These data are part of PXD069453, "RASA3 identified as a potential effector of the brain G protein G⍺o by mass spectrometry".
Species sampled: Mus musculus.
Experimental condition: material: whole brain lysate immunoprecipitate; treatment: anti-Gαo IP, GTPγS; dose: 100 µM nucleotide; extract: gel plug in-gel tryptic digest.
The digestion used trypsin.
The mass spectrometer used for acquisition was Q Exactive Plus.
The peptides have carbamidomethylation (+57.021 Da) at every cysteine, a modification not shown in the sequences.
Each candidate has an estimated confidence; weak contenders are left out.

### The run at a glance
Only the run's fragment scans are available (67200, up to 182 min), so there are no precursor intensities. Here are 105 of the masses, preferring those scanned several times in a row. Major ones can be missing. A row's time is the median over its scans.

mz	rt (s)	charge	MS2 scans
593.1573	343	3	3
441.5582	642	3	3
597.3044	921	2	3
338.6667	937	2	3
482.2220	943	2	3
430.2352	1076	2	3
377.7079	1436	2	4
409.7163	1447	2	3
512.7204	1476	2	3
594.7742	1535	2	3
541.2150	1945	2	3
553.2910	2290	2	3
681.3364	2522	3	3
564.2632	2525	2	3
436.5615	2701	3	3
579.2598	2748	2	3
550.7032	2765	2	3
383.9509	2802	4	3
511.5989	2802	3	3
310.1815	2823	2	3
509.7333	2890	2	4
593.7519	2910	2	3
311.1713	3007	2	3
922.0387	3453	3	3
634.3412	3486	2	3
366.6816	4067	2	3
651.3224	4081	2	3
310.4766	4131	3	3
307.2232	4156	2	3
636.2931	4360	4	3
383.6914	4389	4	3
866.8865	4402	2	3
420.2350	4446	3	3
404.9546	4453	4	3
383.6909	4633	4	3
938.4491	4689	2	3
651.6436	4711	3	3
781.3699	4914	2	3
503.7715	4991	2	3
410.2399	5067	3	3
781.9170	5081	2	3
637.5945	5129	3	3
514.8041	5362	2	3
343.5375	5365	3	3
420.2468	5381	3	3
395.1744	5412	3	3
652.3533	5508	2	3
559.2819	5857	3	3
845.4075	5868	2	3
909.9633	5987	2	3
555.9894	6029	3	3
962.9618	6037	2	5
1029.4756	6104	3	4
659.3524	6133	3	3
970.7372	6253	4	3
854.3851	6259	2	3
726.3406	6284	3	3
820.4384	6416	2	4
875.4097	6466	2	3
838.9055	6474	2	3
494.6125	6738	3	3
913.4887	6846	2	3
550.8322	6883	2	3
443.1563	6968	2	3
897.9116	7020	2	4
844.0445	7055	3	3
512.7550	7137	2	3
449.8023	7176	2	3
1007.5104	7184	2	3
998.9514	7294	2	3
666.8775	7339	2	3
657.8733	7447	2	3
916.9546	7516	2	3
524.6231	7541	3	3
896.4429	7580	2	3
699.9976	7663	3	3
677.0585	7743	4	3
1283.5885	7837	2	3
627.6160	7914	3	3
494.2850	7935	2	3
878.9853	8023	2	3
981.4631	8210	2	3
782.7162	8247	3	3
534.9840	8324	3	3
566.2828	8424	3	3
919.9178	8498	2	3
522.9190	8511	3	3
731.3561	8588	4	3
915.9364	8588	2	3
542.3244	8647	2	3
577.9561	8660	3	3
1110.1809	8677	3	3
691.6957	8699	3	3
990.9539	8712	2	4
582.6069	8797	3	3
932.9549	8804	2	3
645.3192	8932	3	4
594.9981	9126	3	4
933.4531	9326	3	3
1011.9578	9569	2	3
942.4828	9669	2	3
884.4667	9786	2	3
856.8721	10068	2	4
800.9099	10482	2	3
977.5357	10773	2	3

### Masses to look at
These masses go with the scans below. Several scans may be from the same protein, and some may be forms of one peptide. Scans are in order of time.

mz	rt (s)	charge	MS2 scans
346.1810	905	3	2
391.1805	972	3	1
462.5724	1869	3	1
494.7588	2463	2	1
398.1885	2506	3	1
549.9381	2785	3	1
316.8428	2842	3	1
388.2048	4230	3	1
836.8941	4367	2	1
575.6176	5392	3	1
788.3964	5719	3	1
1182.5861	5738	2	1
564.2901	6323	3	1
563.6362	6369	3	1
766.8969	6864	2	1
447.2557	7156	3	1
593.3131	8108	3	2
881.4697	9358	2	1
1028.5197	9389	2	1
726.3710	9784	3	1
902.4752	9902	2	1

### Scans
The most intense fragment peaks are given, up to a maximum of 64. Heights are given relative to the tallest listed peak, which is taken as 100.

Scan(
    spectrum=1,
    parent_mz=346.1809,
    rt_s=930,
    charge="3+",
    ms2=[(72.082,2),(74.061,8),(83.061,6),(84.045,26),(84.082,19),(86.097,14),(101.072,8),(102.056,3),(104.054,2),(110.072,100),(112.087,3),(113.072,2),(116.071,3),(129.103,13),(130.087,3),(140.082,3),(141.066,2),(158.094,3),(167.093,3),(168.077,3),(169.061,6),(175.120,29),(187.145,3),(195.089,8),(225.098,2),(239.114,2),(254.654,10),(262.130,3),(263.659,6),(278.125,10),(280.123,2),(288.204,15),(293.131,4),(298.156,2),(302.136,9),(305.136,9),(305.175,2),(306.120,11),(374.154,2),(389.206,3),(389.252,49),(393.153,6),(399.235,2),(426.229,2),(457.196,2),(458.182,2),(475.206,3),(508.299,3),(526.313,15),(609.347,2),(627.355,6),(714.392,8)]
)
Fragment matches: T immonium at 74.061; Q-17 immonium at 84.045; L/I immonium at 86.097; a1 at 101.072; H immonium at 110.072; R-17 immonium at 112.087; a2 at 158.094; internal GH-28 at 167.093; b2-18 at 168.077; b2-17 at 169.061; y1 at 175.120; internal GH at 195.089; internal HS at 225.098; internal TH at 239.114; y4-18^2+ at 254.654; y4^2+ at 263.659; y2 at 288.204; b3-18 at 305.136; y5-18^2+ at 305.175; b3-17 at 306.120; y3 at 389.252; b4-17 at 393.153; y7^2+ at 426.229; y4-18 at 508.299; y4 at 526.313; y5-18 at 609.347; y5 at 627.355; y6 at 714.392
Candidates, best first:
1. QGHSTHTLR	99%
Protein: F-box/LRR-repeat protein 16 (Fbxl16, A2RT62)

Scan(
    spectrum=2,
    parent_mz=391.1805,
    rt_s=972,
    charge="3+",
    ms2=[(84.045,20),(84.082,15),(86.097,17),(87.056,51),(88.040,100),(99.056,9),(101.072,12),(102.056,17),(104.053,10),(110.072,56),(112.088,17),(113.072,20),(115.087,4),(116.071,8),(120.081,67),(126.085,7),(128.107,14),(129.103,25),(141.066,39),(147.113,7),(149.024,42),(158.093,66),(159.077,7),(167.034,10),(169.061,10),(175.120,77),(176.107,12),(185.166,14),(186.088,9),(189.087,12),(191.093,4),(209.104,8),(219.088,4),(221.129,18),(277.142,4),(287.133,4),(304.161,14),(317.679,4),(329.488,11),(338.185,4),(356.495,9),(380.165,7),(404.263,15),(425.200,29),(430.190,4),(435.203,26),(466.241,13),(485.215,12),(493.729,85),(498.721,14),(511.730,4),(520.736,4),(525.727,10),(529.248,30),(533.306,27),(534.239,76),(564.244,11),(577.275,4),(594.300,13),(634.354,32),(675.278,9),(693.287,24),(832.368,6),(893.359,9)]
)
Fragment matches: E-18 immonium at 84.045; a1 at 87.056; E immonium at 102.056; M immonium at 104.053; H immonium at 110.072; R-17 immonium at 112.088; a2 at 158.093; b2-17 at 169.061; y1 at 175.120; b2 at 186.088; internal AH at 209.104; y2-17 at 287.133; y2 at 304.161; y7^3+ at 329.488; y6^2+ at 425.200; y3 at 435.203; y7-17^2+ at 485.215; y7^2+ at 493.729; y8-17^2+ at 520.736; y8^2+ at 529.248; y4 at 564.244; y5-18 at 675.278; y5 at 693.287; y6-17 at 832.368
Candidates, best first:
1. NAHREEMER	99%
Protein: Myosin phosphatase Rho-interacting protein (Mprip, Q5SWZ5)

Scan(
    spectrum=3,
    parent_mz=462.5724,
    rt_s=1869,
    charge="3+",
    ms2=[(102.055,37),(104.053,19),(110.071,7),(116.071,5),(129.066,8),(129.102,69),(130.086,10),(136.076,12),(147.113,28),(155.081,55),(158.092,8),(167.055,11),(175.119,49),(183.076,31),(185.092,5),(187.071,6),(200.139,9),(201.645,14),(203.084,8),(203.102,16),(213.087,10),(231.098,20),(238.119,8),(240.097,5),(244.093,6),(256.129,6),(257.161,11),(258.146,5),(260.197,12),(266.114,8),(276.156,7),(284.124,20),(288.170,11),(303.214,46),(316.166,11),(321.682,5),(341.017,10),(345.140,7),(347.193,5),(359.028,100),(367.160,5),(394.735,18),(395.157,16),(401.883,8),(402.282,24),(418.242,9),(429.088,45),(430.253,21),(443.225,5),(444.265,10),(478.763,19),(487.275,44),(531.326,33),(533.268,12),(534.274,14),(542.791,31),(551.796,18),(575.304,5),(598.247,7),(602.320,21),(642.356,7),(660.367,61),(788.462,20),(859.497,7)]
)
Fragment matches: E immonium at 102.055; a2 at 155.081; y1-17 at 158.092; y1 at 175.119; b2 at 183.076; internal AK at 200.139; y3^2+ at 201.645; internal TE-28 at 203.102; internal TE-18 at 213.087; internal TE at 231.098; internal EN at 244.093; a3 at 256.129; y4-18^2+ at 257.161; internal KE at 258.146; b3-18 at 266.114; b3 at 284.124; y2 at 303.214; y5-18^2+ at 321.682; internal TEN at 345.140; y6^2+ at 394.735; b4-18 at 395.157; y10^3+ at 401.883; y3 at 402.282; y7^2+ at 430.253; internal ENAK at 443.225; y8-17^2+ at 478.763; y8^2+ at 487.275; y4 at 531.326; y9-18^2+ at 542.791; y9^2+ at 551.796; b6 at 598.247; y10^2+ at 602.320; y5-18 at 642.356; y5 at 660.367; y6 at 788.462; y7 at 859.497
Candidates, best first:
1. (pyro)-QATENAKEEVKR	99%
Protein: Elongation factor 1-gamma (Eef1g, Q9D8N0)

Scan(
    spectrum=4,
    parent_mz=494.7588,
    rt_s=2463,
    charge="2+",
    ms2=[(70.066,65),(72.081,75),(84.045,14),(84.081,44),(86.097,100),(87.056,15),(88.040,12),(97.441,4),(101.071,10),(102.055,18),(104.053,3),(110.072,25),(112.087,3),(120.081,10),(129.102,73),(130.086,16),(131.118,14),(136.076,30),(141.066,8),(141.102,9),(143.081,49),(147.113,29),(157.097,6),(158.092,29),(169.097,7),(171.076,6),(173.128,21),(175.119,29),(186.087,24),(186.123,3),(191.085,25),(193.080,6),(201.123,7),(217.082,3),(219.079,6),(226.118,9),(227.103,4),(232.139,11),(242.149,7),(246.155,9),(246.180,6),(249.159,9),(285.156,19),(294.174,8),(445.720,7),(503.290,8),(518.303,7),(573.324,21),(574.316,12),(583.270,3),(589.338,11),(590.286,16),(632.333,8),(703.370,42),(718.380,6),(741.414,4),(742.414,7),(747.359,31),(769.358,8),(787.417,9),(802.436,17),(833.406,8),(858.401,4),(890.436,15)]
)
Fragment matches: none made
Candidates, best first: unidentified

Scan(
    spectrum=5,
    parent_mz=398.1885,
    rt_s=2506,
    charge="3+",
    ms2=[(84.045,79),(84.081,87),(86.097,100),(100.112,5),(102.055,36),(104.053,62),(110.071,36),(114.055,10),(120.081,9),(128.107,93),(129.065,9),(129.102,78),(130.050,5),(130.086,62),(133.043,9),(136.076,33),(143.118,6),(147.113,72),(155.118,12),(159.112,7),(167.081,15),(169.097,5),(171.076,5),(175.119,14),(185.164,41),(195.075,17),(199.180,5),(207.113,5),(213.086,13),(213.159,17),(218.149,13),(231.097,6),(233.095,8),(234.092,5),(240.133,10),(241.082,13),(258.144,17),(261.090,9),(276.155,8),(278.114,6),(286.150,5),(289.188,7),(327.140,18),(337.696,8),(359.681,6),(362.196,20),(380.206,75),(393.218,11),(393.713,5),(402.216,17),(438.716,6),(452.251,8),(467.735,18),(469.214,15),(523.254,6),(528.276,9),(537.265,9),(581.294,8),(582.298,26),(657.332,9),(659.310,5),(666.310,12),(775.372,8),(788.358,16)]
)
Fragment matches: E-18 immonium at 84.045; K-17 immonium at 84.081; L/I immonium at 86.097; a1 at 102.055; M immonium at 104.053; y1-18 at 129.102; y1-17 at 130.086; y1 at 147.113; a2 at 231.097; b2-18 at 241.082; y2-18 at 258.144; y2 at 276.155; y5^2+ at 337.696; y6^2+ at 402.216; y7^2+ at 467.735; y8-18^2+ at 523.254; internal EREL at 528.276
Candidates, best first:
1. EEMERELEK	99%
Protein: Myosin phosphatase Rho-interacting protein (Mprip, Q5SWZ5)

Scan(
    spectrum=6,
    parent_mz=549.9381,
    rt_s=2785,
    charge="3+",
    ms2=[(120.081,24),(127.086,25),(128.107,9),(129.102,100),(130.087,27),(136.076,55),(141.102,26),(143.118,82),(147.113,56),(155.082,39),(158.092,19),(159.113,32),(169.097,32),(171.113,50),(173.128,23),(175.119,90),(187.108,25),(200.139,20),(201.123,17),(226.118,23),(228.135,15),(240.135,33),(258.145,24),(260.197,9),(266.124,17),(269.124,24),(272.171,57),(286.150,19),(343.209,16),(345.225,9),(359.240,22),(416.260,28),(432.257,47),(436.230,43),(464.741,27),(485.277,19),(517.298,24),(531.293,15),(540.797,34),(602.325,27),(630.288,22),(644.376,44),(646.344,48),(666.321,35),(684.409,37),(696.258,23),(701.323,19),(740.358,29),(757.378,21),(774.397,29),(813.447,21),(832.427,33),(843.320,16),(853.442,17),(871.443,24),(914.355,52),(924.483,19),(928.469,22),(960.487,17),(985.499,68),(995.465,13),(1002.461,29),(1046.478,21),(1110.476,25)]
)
Fragment matches: a2 at 143.118; y1-17 at 158.092; b2 at 171.113; y1 at 175.119; y3 at 345.225; y4 at 432.257; y6-64 at 602.325; y6 at 666.321; b9 at 853.442; y10-64 at 1046.478; y10 at 1110.476
Candidates, best first:
1. AVPAAKDEAESM(ox)SGLR	99%
Protein: Myosin phosphatase Rho-interacting protein (Mprip, Q5SWZ5)

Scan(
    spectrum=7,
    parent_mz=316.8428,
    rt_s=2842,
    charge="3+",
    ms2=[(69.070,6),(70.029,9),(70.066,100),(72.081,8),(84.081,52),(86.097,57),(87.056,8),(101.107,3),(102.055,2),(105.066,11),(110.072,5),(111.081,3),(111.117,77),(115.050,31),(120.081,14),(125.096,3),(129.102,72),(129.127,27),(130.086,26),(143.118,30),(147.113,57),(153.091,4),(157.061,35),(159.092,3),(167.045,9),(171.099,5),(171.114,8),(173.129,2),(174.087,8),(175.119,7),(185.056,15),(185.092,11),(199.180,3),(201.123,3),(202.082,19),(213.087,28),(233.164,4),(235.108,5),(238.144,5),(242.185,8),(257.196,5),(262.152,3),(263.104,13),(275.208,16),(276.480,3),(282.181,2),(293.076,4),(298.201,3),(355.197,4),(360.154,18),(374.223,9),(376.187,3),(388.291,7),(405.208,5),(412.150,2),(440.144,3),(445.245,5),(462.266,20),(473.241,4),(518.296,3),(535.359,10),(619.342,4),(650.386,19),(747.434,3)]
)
Fragment matches: P immonium at 70.066; K-17 immonium at 84.081; L/I immonium at 86.097; N immonium at 87.056; K immonium at 101.107; F immonium at 120.081; y1-18 at 129.102; y1-17 at 130.086; y1 at 147.113; a2 at 174.087; b2-17 at 185.056; b2 at 202.082; y2-18 at 257.196; y2 at 275.208; internal PDF at 360.154; y6^2+ at 374.223; internal DFL at 376.187; y3 at 388.291; internal PDFL at 473.241; y4 at 535.359; y5 at 650.386; y6 at 747.434
Candidates, best first:
1. SNPDFLKK	99%
Protein: Myosin phosphatase Rho-interacting protein (Mprip, Q5SWZ5)

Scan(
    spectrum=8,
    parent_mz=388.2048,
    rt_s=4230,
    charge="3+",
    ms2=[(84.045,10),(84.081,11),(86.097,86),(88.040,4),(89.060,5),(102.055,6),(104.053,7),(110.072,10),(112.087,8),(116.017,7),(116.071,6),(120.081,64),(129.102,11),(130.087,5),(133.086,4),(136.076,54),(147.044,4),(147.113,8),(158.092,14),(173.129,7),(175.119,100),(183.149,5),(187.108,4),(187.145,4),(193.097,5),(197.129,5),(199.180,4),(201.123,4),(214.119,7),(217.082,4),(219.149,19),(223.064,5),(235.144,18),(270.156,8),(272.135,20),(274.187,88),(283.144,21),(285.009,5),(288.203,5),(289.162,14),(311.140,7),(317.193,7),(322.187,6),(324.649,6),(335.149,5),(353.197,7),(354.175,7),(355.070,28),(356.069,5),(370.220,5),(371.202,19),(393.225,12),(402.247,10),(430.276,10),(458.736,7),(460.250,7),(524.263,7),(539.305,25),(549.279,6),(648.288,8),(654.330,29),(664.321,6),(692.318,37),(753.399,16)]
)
Fragment matches: L/I immonium at 86.097; D immonium at 88.040; H immonium at 110.072; R-17 immonium at 112.087; F immonium at 120.081; Y immonium at 136.076; y1-17 at 158.092; y1 at 175.119; a2 at 219.149; y4^2+ at 270.156; y2-17 at 272.135; internal FY-28 at 283.144; y2 at 289.162; internal FY at 311.140; y3 at 402.247; y7^2+ at 458.736; y4 at 539.305; y5 at 654.330; y6 at 753.399
Candidates, best first:
1. VFYVDHINR	99%
Protein: E3 ubiquitin-protein ligase HECW1 (Hecw1, Q8K4P8)

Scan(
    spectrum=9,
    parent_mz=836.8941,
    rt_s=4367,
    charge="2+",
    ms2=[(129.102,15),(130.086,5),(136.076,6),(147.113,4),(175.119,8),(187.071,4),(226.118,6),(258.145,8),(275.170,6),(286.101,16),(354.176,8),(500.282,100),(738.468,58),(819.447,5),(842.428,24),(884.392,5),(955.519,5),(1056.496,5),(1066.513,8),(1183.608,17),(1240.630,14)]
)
Fragment matches: y1-18 at 129.102; y1-17 at 130.086; y1 at 147.113; internal EG at 187.071; internal PQ at 226.118; y2-17 at 258.145; y2 at 275.170; b3-18 at 286.101; internal PQQ at 354.176; y4 at 500.282; y7 at 842.428; y8 at 955.519; y10 at 1183.608; y11 at 1240.630
Candidates, best first:
1. SSEEGPMLDQVPQQK	99%
Protein: Microtubule-associated protein (Map4, E9PZ43)

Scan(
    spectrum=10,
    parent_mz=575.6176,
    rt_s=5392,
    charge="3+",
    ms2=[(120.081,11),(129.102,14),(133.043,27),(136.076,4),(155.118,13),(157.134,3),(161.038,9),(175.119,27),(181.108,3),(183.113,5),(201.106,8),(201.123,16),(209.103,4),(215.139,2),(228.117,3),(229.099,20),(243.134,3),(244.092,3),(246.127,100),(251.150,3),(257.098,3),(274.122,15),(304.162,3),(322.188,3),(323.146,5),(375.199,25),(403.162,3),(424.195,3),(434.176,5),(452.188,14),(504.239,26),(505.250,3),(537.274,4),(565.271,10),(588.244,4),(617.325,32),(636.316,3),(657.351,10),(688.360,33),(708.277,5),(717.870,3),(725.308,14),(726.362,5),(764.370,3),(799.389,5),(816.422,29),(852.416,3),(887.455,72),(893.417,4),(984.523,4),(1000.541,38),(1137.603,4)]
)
Fragment matches: a1 at 133.043; y1 at 175.119; internal AH-28 at 181.108; internal AH at 209.103; internal LE-28 at 215.139; internal LE at 243.134; internal EN at 244.092; a2 at 246.127; internal HL at 251.150; b2 at 274.122; y2 at 304.162; internal AHL at 322.188; internal NAH at 323.146; y3 at 375.199; b3 at 403.162; internal ENAH at 452.188; y4 at 504.239; b5 at 588.244; y5 at 617.325; y6 at 688.360; b6-17 at 708.277; b6 at 725.308; y13^2+ at 726.362; y7-17 at 799.389; y7 at 816.422; y8 at 887.455; y9 at 1000.541; y10 at 1137.603
Candidates, best first:
1. CLENAHLAQALEAER	99%
Protein: Myosin phosphatase Rho-interacting protein (Mprip, Q5SWZ5)

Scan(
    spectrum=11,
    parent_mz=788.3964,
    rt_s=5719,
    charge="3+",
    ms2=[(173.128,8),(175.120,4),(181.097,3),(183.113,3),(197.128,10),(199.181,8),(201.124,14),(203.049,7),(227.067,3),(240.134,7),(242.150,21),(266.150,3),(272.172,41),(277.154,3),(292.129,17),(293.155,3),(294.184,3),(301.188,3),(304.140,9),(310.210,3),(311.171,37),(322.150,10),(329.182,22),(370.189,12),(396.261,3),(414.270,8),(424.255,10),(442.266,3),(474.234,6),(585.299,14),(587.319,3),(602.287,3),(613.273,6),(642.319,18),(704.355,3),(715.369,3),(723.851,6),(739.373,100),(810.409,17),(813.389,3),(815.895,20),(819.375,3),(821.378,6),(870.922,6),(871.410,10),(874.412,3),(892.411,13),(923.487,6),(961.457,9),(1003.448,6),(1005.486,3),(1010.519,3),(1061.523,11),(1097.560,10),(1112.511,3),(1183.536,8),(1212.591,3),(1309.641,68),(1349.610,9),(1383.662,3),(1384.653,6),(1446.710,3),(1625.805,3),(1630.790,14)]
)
Fragment matches: internal LS-28 at 173.128; y1 at 175.120; internal LS-18 at 183.113; internal LS at 201.124; b3 at 242.150; y2 at 272.172; internal LY at 277.154; internal YQ at 292.129; y5^2+ at 293.155; a4 at 301.188; internal PSH-18 at 304.140; b4-18 at 311.171; internal PSH at 322.150; b4 at 329.182; y7^2+ at 370.189; a5 at 414.270; b5-18 at 424.255; b5 at 442.266; y5 at 585.299; b6-18 at 587.319; y6 at 642.319; b7-18 at 715.369; y14^2+ at 723.851; y7 at 739.373; y8 at 810.409; y16^2+ at 815.895; y17-18^2+ at 870.922; y17-17^2+ at 871.410; y9 at 923.487; y18^2+ at 961.457; y10 at 1010.519; y20^2+ at 1061.523; y11 at 1097.560; y12 at 1212.591; y13 at 1309.641; y14 at 1446.710; y16 at 1630.790
Candidates, best first:
1. GALSLYQPSHPDSSLAPGPSEPR	90%
Protein: Myosin phosphatase Rho-interacting protein (Mprip, Q5SWZ5)

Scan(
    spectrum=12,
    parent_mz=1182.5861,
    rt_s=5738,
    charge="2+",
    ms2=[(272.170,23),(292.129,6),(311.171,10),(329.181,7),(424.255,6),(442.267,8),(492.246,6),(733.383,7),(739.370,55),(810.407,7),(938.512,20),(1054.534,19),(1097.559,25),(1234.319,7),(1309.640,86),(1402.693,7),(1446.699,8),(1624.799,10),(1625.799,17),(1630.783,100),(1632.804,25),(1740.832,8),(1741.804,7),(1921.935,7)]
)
Fragment matches: y2 at 272.170; internal YQ at 292.129; b4-18 at 311.171; b4 at 329.181; b5-18 at 424.255; b5 at 442.267; internal SLYQ at 492.246; b7 at 733.383; y7 at 739.370; y8 at 810.407; b10 at 1054.534; y11 at 1097.559; y13 at 1309.640; y14 at 1446.699; b16 at 1624.799; b16 iso1 at 1625.799; y16 at 1630.783; y17-18 at 1740.832; y17-17 at 1741.804
Candidates, best first:
1. GALSLYQPSHPDSSLAPGPSEPR picked at isotope +1	90%
Protein: Myosin phosphatase Rho-interacting protein (Mprip, Q5SWZ5)

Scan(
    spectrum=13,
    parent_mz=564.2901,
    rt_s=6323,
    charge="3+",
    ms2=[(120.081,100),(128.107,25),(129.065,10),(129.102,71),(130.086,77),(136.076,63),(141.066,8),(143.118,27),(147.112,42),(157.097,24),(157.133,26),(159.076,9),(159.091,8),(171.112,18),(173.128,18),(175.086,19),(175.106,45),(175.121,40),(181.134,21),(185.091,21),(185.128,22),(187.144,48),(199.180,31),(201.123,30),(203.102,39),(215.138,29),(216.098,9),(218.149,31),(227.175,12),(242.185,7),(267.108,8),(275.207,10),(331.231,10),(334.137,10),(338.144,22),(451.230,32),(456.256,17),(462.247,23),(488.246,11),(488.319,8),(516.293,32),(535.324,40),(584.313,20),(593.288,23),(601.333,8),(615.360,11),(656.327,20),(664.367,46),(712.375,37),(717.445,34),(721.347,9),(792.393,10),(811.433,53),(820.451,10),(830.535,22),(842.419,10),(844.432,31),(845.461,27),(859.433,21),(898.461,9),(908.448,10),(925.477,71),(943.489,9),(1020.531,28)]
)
Fragment matches: y1 at 175.121; y4 at 462.247; y5 at 593.288; b5 at 656.327; y6 at 721.347; y7 at 792.393; b7 at 898.461
Candidates, best first:
1. ERIQELEAQMGVMR picked at isotope +1	65%
Protein: Myosin phosphatase Rho-interacting protein (Mprip, Q5SWZ5), if the peptide is right

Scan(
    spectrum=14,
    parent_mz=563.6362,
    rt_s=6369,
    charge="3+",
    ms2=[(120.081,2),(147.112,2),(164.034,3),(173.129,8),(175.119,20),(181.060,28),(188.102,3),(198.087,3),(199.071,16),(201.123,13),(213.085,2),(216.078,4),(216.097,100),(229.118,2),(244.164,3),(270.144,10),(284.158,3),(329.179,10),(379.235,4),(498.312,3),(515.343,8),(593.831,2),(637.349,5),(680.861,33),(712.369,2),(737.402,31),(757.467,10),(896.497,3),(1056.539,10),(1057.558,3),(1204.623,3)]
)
Fragment matches: internal IS-28 at 173.129; y1 at 175.119; a2 at 188.102; b2-18 at 198.087; b2-17 at 199.071; internal IS at 201.123; b2 at 216.097; internal DI at 229.118; b3 at 329.179; y6^2+ at 379.235; y4-17 at 498.312; y4 at 515.343; y10^2+ at 593.831; y11^2+ at 637.349; y12^2+ at 680.861; b7-18 at 712.369; y13^2+ at 737.402; y6 at 757.467; y9-17 at 1056.539
Candidates, best first:
1. SQISSINSDIEALRR	99%
Protein: Myosin phosphatase Rho-interacting protein (Mprip, Q5SWZ5)

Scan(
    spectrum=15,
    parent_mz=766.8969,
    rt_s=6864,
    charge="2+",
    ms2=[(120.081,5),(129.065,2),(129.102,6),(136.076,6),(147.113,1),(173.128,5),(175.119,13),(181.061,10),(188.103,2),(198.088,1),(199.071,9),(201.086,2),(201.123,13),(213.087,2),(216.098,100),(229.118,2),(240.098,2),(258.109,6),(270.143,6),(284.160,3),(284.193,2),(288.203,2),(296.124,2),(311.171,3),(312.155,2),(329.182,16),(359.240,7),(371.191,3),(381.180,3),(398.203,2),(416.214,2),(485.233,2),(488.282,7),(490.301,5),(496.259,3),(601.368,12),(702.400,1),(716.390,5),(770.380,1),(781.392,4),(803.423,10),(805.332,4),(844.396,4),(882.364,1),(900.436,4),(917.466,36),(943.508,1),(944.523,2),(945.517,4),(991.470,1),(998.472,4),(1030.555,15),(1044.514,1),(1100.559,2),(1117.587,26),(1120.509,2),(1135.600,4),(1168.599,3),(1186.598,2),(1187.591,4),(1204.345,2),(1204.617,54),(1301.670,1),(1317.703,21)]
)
Compared with scan 14, this peptide measures about 156.11 Da lighter. Shared peaks include scan 14's b2, b3 and y1. Shifted by that mass: that scan's y4 to 359.240 (y3 here), y6 to 601.368 (y5 here).
Fragment matches: internal IS-28 at 173.128; y1 at 175.119; a2 at 188.103; b2-18 at 198.088; b2-17 at 199.071; internal EA at 201.086; internal IS at 201.123; b2 at 216.098; internal DI at 229.118; y2 at 288.203; b3-18 at 311.171; b3-17 at 312.155; b3 at 329.182; y3 at 359.240; b4-18 at 398.203; b4 at 416.214; b5-18 at 485.233; y4 at 488.282; y5 at 601.368; y6 at 716.390; y7 at 803.423; y8-17 at 900.436; y8 at 917.466; y9 at 1030.555; y10-17 at 1100.559; y10 at 1117.587; y11-18 at 1186.598; y11-17 at 1187.591; y11 at 1204.617; y12 at 1317.703
Candidates, best first:
1. SQISSINSDIEALR	99%
Protein: Myosin phosphatase Rho-interacting protein (Mprip, Q5SWZ5)

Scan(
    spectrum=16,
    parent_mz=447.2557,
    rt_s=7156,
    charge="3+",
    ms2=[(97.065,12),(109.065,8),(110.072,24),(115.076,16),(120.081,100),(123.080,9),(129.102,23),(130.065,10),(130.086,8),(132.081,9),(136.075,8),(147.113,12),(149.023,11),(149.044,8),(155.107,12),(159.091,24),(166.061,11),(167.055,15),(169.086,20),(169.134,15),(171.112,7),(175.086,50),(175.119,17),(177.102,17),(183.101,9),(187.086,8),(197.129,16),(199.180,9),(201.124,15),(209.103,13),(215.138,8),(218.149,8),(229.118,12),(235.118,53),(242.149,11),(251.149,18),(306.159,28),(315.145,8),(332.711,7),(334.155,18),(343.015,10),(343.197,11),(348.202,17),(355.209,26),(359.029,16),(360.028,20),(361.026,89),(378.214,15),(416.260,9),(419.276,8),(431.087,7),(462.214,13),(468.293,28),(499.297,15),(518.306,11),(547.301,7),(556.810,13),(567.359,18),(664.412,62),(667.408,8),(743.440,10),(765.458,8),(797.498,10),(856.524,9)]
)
Fragment matches: H immonium at 110.072; F immonium at 120.081; y1-18 at 129.102; y1-17 at 130.086; y1 at 147.113; W immonium at 159.091; y2-17 at 201.124; y2 at 218.149; internal AGL at 242.149; a2 at 306.159; internal WAG at 315.145; y6^2+ at 332.711; b2 at 334.155; internal AGLT at 343.197; y3 at 355.209; b4 at 462.214; y4 at 468.293; internal PVLHA at 518.306; y5 at 567.359; y6 at 664.412; y7 at 765.458
Candidates, best first:
1. FWAGLTPVLHAK	99%
Protein: F-box/LRR-repeat protein 16 (Fbxl16, A2RT62)

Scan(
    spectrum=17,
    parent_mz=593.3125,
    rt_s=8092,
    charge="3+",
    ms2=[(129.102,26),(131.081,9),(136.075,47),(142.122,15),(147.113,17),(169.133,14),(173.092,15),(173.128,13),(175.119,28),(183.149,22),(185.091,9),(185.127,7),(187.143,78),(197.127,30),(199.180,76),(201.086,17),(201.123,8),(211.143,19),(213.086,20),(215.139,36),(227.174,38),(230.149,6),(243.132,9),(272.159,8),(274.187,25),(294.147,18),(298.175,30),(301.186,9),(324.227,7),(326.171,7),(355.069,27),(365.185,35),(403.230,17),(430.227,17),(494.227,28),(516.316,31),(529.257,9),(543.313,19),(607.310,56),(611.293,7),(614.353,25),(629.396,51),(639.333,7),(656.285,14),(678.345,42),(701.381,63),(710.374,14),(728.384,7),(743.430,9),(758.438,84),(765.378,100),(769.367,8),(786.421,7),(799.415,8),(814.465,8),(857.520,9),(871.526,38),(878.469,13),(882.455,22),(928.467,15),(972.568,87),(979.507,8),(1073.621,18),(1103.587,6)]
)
Fragment matches: y1-18 at 129.102; y1 at 147.113; a2 at 199.180; b2 at 227.174; y2-64 at 230.149; internal ISA at 272.159; y2 at 294.147; y3-64 at 301.186; y3 at 365.185; y4-64 at 430.227; y4 at 494.227; y5-64 at 543.313; y5 at 607.310; y6-64 at 614.353; b6-18 at 639.333; y6 at 678.345; y7-64 at 701.381; b7-18 at 710.374; b7 at 728.384; y7 at 765.378; b8 at 799.415; y8-64 at 814.465; y8 at 878.469; b9-18 at 882.455; y9 at 979.507; y11-18 at 1103.587
Candidates, best first:
1. LLAEETAATISAIEAM(ox)K	99%
Protein: Myosin phosphatase Rho-interacting protein (Mprip, Q5SWZ5)
Further peaks fit a co-eluting peptide: LTTLELLEVR (2+, m/z 593.86): y1 at 175.119; b2 at 215.139; y2 at 274.187; y3 at 403.230; y4 at 516.316; y5 at 629.396; y6 at 758.438; y7 at 871.526; y8 at 972.568; y9 at 1073.621

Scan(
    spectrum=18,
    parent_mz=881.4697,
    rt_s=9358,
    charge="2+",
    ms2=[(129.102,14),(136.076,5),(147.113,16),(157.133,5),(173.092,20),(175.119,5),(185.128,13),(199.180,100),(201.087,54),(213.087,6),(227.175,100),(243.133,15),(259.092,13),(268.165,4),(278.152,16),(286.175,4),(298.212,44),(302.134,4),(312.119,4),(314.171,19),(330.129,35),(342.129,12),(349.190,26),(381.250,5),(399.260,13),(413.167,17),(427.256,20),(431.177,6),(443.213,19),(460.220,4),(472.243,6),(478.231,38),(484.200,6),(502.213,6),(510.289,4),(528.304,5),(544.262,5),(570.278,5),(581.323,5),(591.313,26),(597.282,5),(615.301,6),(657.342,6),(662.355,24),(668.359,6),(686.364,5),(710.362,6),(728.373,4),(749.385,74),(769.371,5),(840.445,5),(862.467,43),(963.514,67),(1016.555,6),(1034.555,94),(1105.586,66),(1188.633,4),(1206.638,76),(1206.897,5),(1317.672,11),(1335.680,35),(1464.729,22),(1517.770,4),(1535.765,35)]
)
Relative to scan 17, this peptide measures about 15.99 Da lighter. Shared peaks include scan 17's b2, b7 and y1. Shifted by that mass: scan 17's y2 to 278.152, y3 to 349.190, y4 to 478.231, y5 to 591.313, y6 to 662.355.
Fragment matches: y1-18 at 129.102; y1 at 147.113; internal LA-28 at 157.133; internal TA at 173.092; internal LA at 185.128; a2 at 199.180; internal AE at 201.087; b2 at 227.175; internal IE at 243.133; internal EE at 259.092; internal ATI-18 at 268.165; y2 at 278.152; internal ATI at 286.175; b3 at 298.212; internal ETA at 302.134; internal AEE-18 at 312.119; internal LAE at 314.171; internal AEE at 330.129; y3 at 349.190; a4 at 399.260; b4 at 427.256; internal AEET at 431.177; internal LAEE at 443.213; y4-18 at 460.220; y4 at 478.231; y5 at 591.313; b6 at 657.342; y6 at 662.355; b7 at 728.373; y7 at 749.385; y8 at 862.467; y9 at 963.514; y10 at 1034.555; y11 at 1105.586; y12-18 at 1188.633; y12 at 1206.638; y13-18 at 1317.672; y13 at 1335.680; y14 at 1464.729; y15 at 1535.765
Candidates, best first:
1. LLAEETAATISAIEAMK	99%
Protein: Myosin phosphatase Rho-interacting protein (Mprip, Q5SWZ5)

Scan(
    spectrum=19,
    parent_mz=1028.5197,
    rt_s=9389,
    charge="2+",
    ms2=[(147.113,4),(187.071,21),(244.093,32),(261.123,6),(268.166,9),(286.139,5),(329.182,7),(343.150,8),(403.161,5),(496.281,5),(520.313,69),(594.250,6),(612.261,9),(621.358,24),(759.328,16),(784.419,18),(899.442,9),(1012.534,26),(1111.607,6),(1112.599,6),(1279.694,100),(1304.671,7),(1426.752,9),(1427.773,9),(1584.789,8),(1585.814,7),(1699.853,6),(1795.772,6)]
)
Fragment matches: y1 at 147.113; b2 at 187.071; b3 at 244.093; internal PY at 261.123; internal PAV at 268.166; internal GLD at 286.139; y4 at 520.313; b7-18 at 612.261; y5 at 621.358; b8-18 at 759.328; y6 at 784.419; y7 at 899.442; y8 at 1012.534; y9 at 1111.607; y11 at 1279.694; y12 at 1426.752; y15 at 1699.853
Candidates, best first:
1. GEGLDGTFPAVIDYTPYLK	99%
Protein: RUN domain-containing protein 3B (Rundc3b, Q6PDC0)

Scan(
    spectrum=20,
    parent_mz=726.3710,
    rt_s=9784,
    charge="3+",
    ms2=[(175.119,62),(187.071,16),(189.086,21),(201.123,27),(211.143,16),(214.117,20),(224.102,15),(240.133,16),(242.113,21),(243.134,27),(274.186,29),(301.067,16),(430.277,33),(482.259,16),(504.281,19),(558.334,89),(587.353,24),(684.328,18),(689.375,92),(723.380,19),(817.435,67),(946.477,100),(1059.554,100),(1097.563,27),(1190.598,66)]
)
Fragment matches: y1 at 175.119; internal DA at 187.071; b2 at 189.086; internal LE at 243.134; y2 at 274.186; y4 at 430.277; y5 at 558.334; y6 at 689.375; y7 at 817.435; y8 at 946.477; y9 at 1059.554; y10 at 1190.598
Candidates, best first:
1. STITDAGLEVMLEQMQGVVR	99%
Protein: F-box/LRR-repeat protein 16 (Fbxl16, A2RT62)

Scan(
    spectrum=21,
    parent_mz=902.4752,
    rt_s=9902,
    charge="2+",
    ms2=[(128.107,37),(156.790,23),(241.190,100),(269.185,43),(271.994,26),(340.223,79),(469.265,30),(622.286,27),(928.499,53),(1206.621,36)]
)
Fragment matches: a1 at 128.107; a2 at 241.190; b2 at 269.185; b3 at 340.223; b4 at 469.265; y12 at 1206.621
Candidates, best first:
1. (ac)-LLAEETAATISAIEAMK	40%
Protein: Myosin phosphatase Rho-interacting protein (Mprip, Q5SWZ5), if the peptide is right

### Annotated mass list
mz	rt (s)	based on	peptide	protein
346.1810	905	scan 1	QGHSTHTLR	Fbxl16
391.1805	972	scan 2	NAHREEMER	Mprip
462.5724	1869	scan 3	(pyro)-QATENAKEEVKR	Eef1g
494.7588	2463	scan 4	not assigned	-
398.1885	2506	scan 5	EEMERELEK	Mprip
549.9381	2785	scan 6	AVPAAKDEAESM(ox)SGLR	Mprip
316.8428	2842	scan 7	SNPDFLKK	Mprip
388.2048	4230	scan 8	VFYVDHINR	Hecw1
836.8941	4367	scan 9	SSEEGPMLDQVPQQK	Map4
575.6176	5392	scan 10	CLENAHLAQALEAER	Mprip
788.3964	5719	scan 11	GALSLYQPSHPDSSLAPGPSEPR	Mprip
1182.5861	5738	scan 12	GALSLYQPSHPDSSLAPGPSEPR picked at isotope +1	Mprip
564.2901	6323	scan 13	ERIQELEAQMGVMR picked at isotope +1 (uncertain)	Mprip, if the peptide is right
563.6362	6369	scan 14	SQISSINSDIEALRR	Mprip
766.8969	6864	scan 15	SQISSINSDIEALR	Mprip
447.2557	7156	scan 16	FWAGLTPVLHAK	Fbxl16
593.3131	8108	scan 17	LLAEETAATISAIEAM(ox)K	Mprip
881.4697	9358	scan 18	LLAEETAATISAIEAMK	Mprip
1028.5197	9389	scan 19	GEGLDGTFPAVIDYTPYLK	Rundc3b
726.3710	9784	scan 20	STITDAGLEVMLEQMQGVVR	Fbxl16
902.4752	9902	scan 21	(ac)-LLAEETAATISAIEAMK (only a guess)	Mprip, if the peptide is right

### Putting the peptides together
- Scans 1, 16 and 20: 3 peptides of F-box/LRR-repeat protein 16 (Fbxl16, A2RT62). These scans cover residues 133-144, 203-222 and 292-300 of its 479 residues.
- Scans 2, 5, 6, 7, 10, 11, 12, 14, 15, 17 and 18: 9 peptides of Myosin phosphatase Rho-interacting protein (Mprip, Q5SWZ5). These scans cover residues 1873-1911, 1991-2020, 2024-2038, 2062-2076 and 2224-2231 of its 2269 residues. Scans 13 and 21 may belong here too.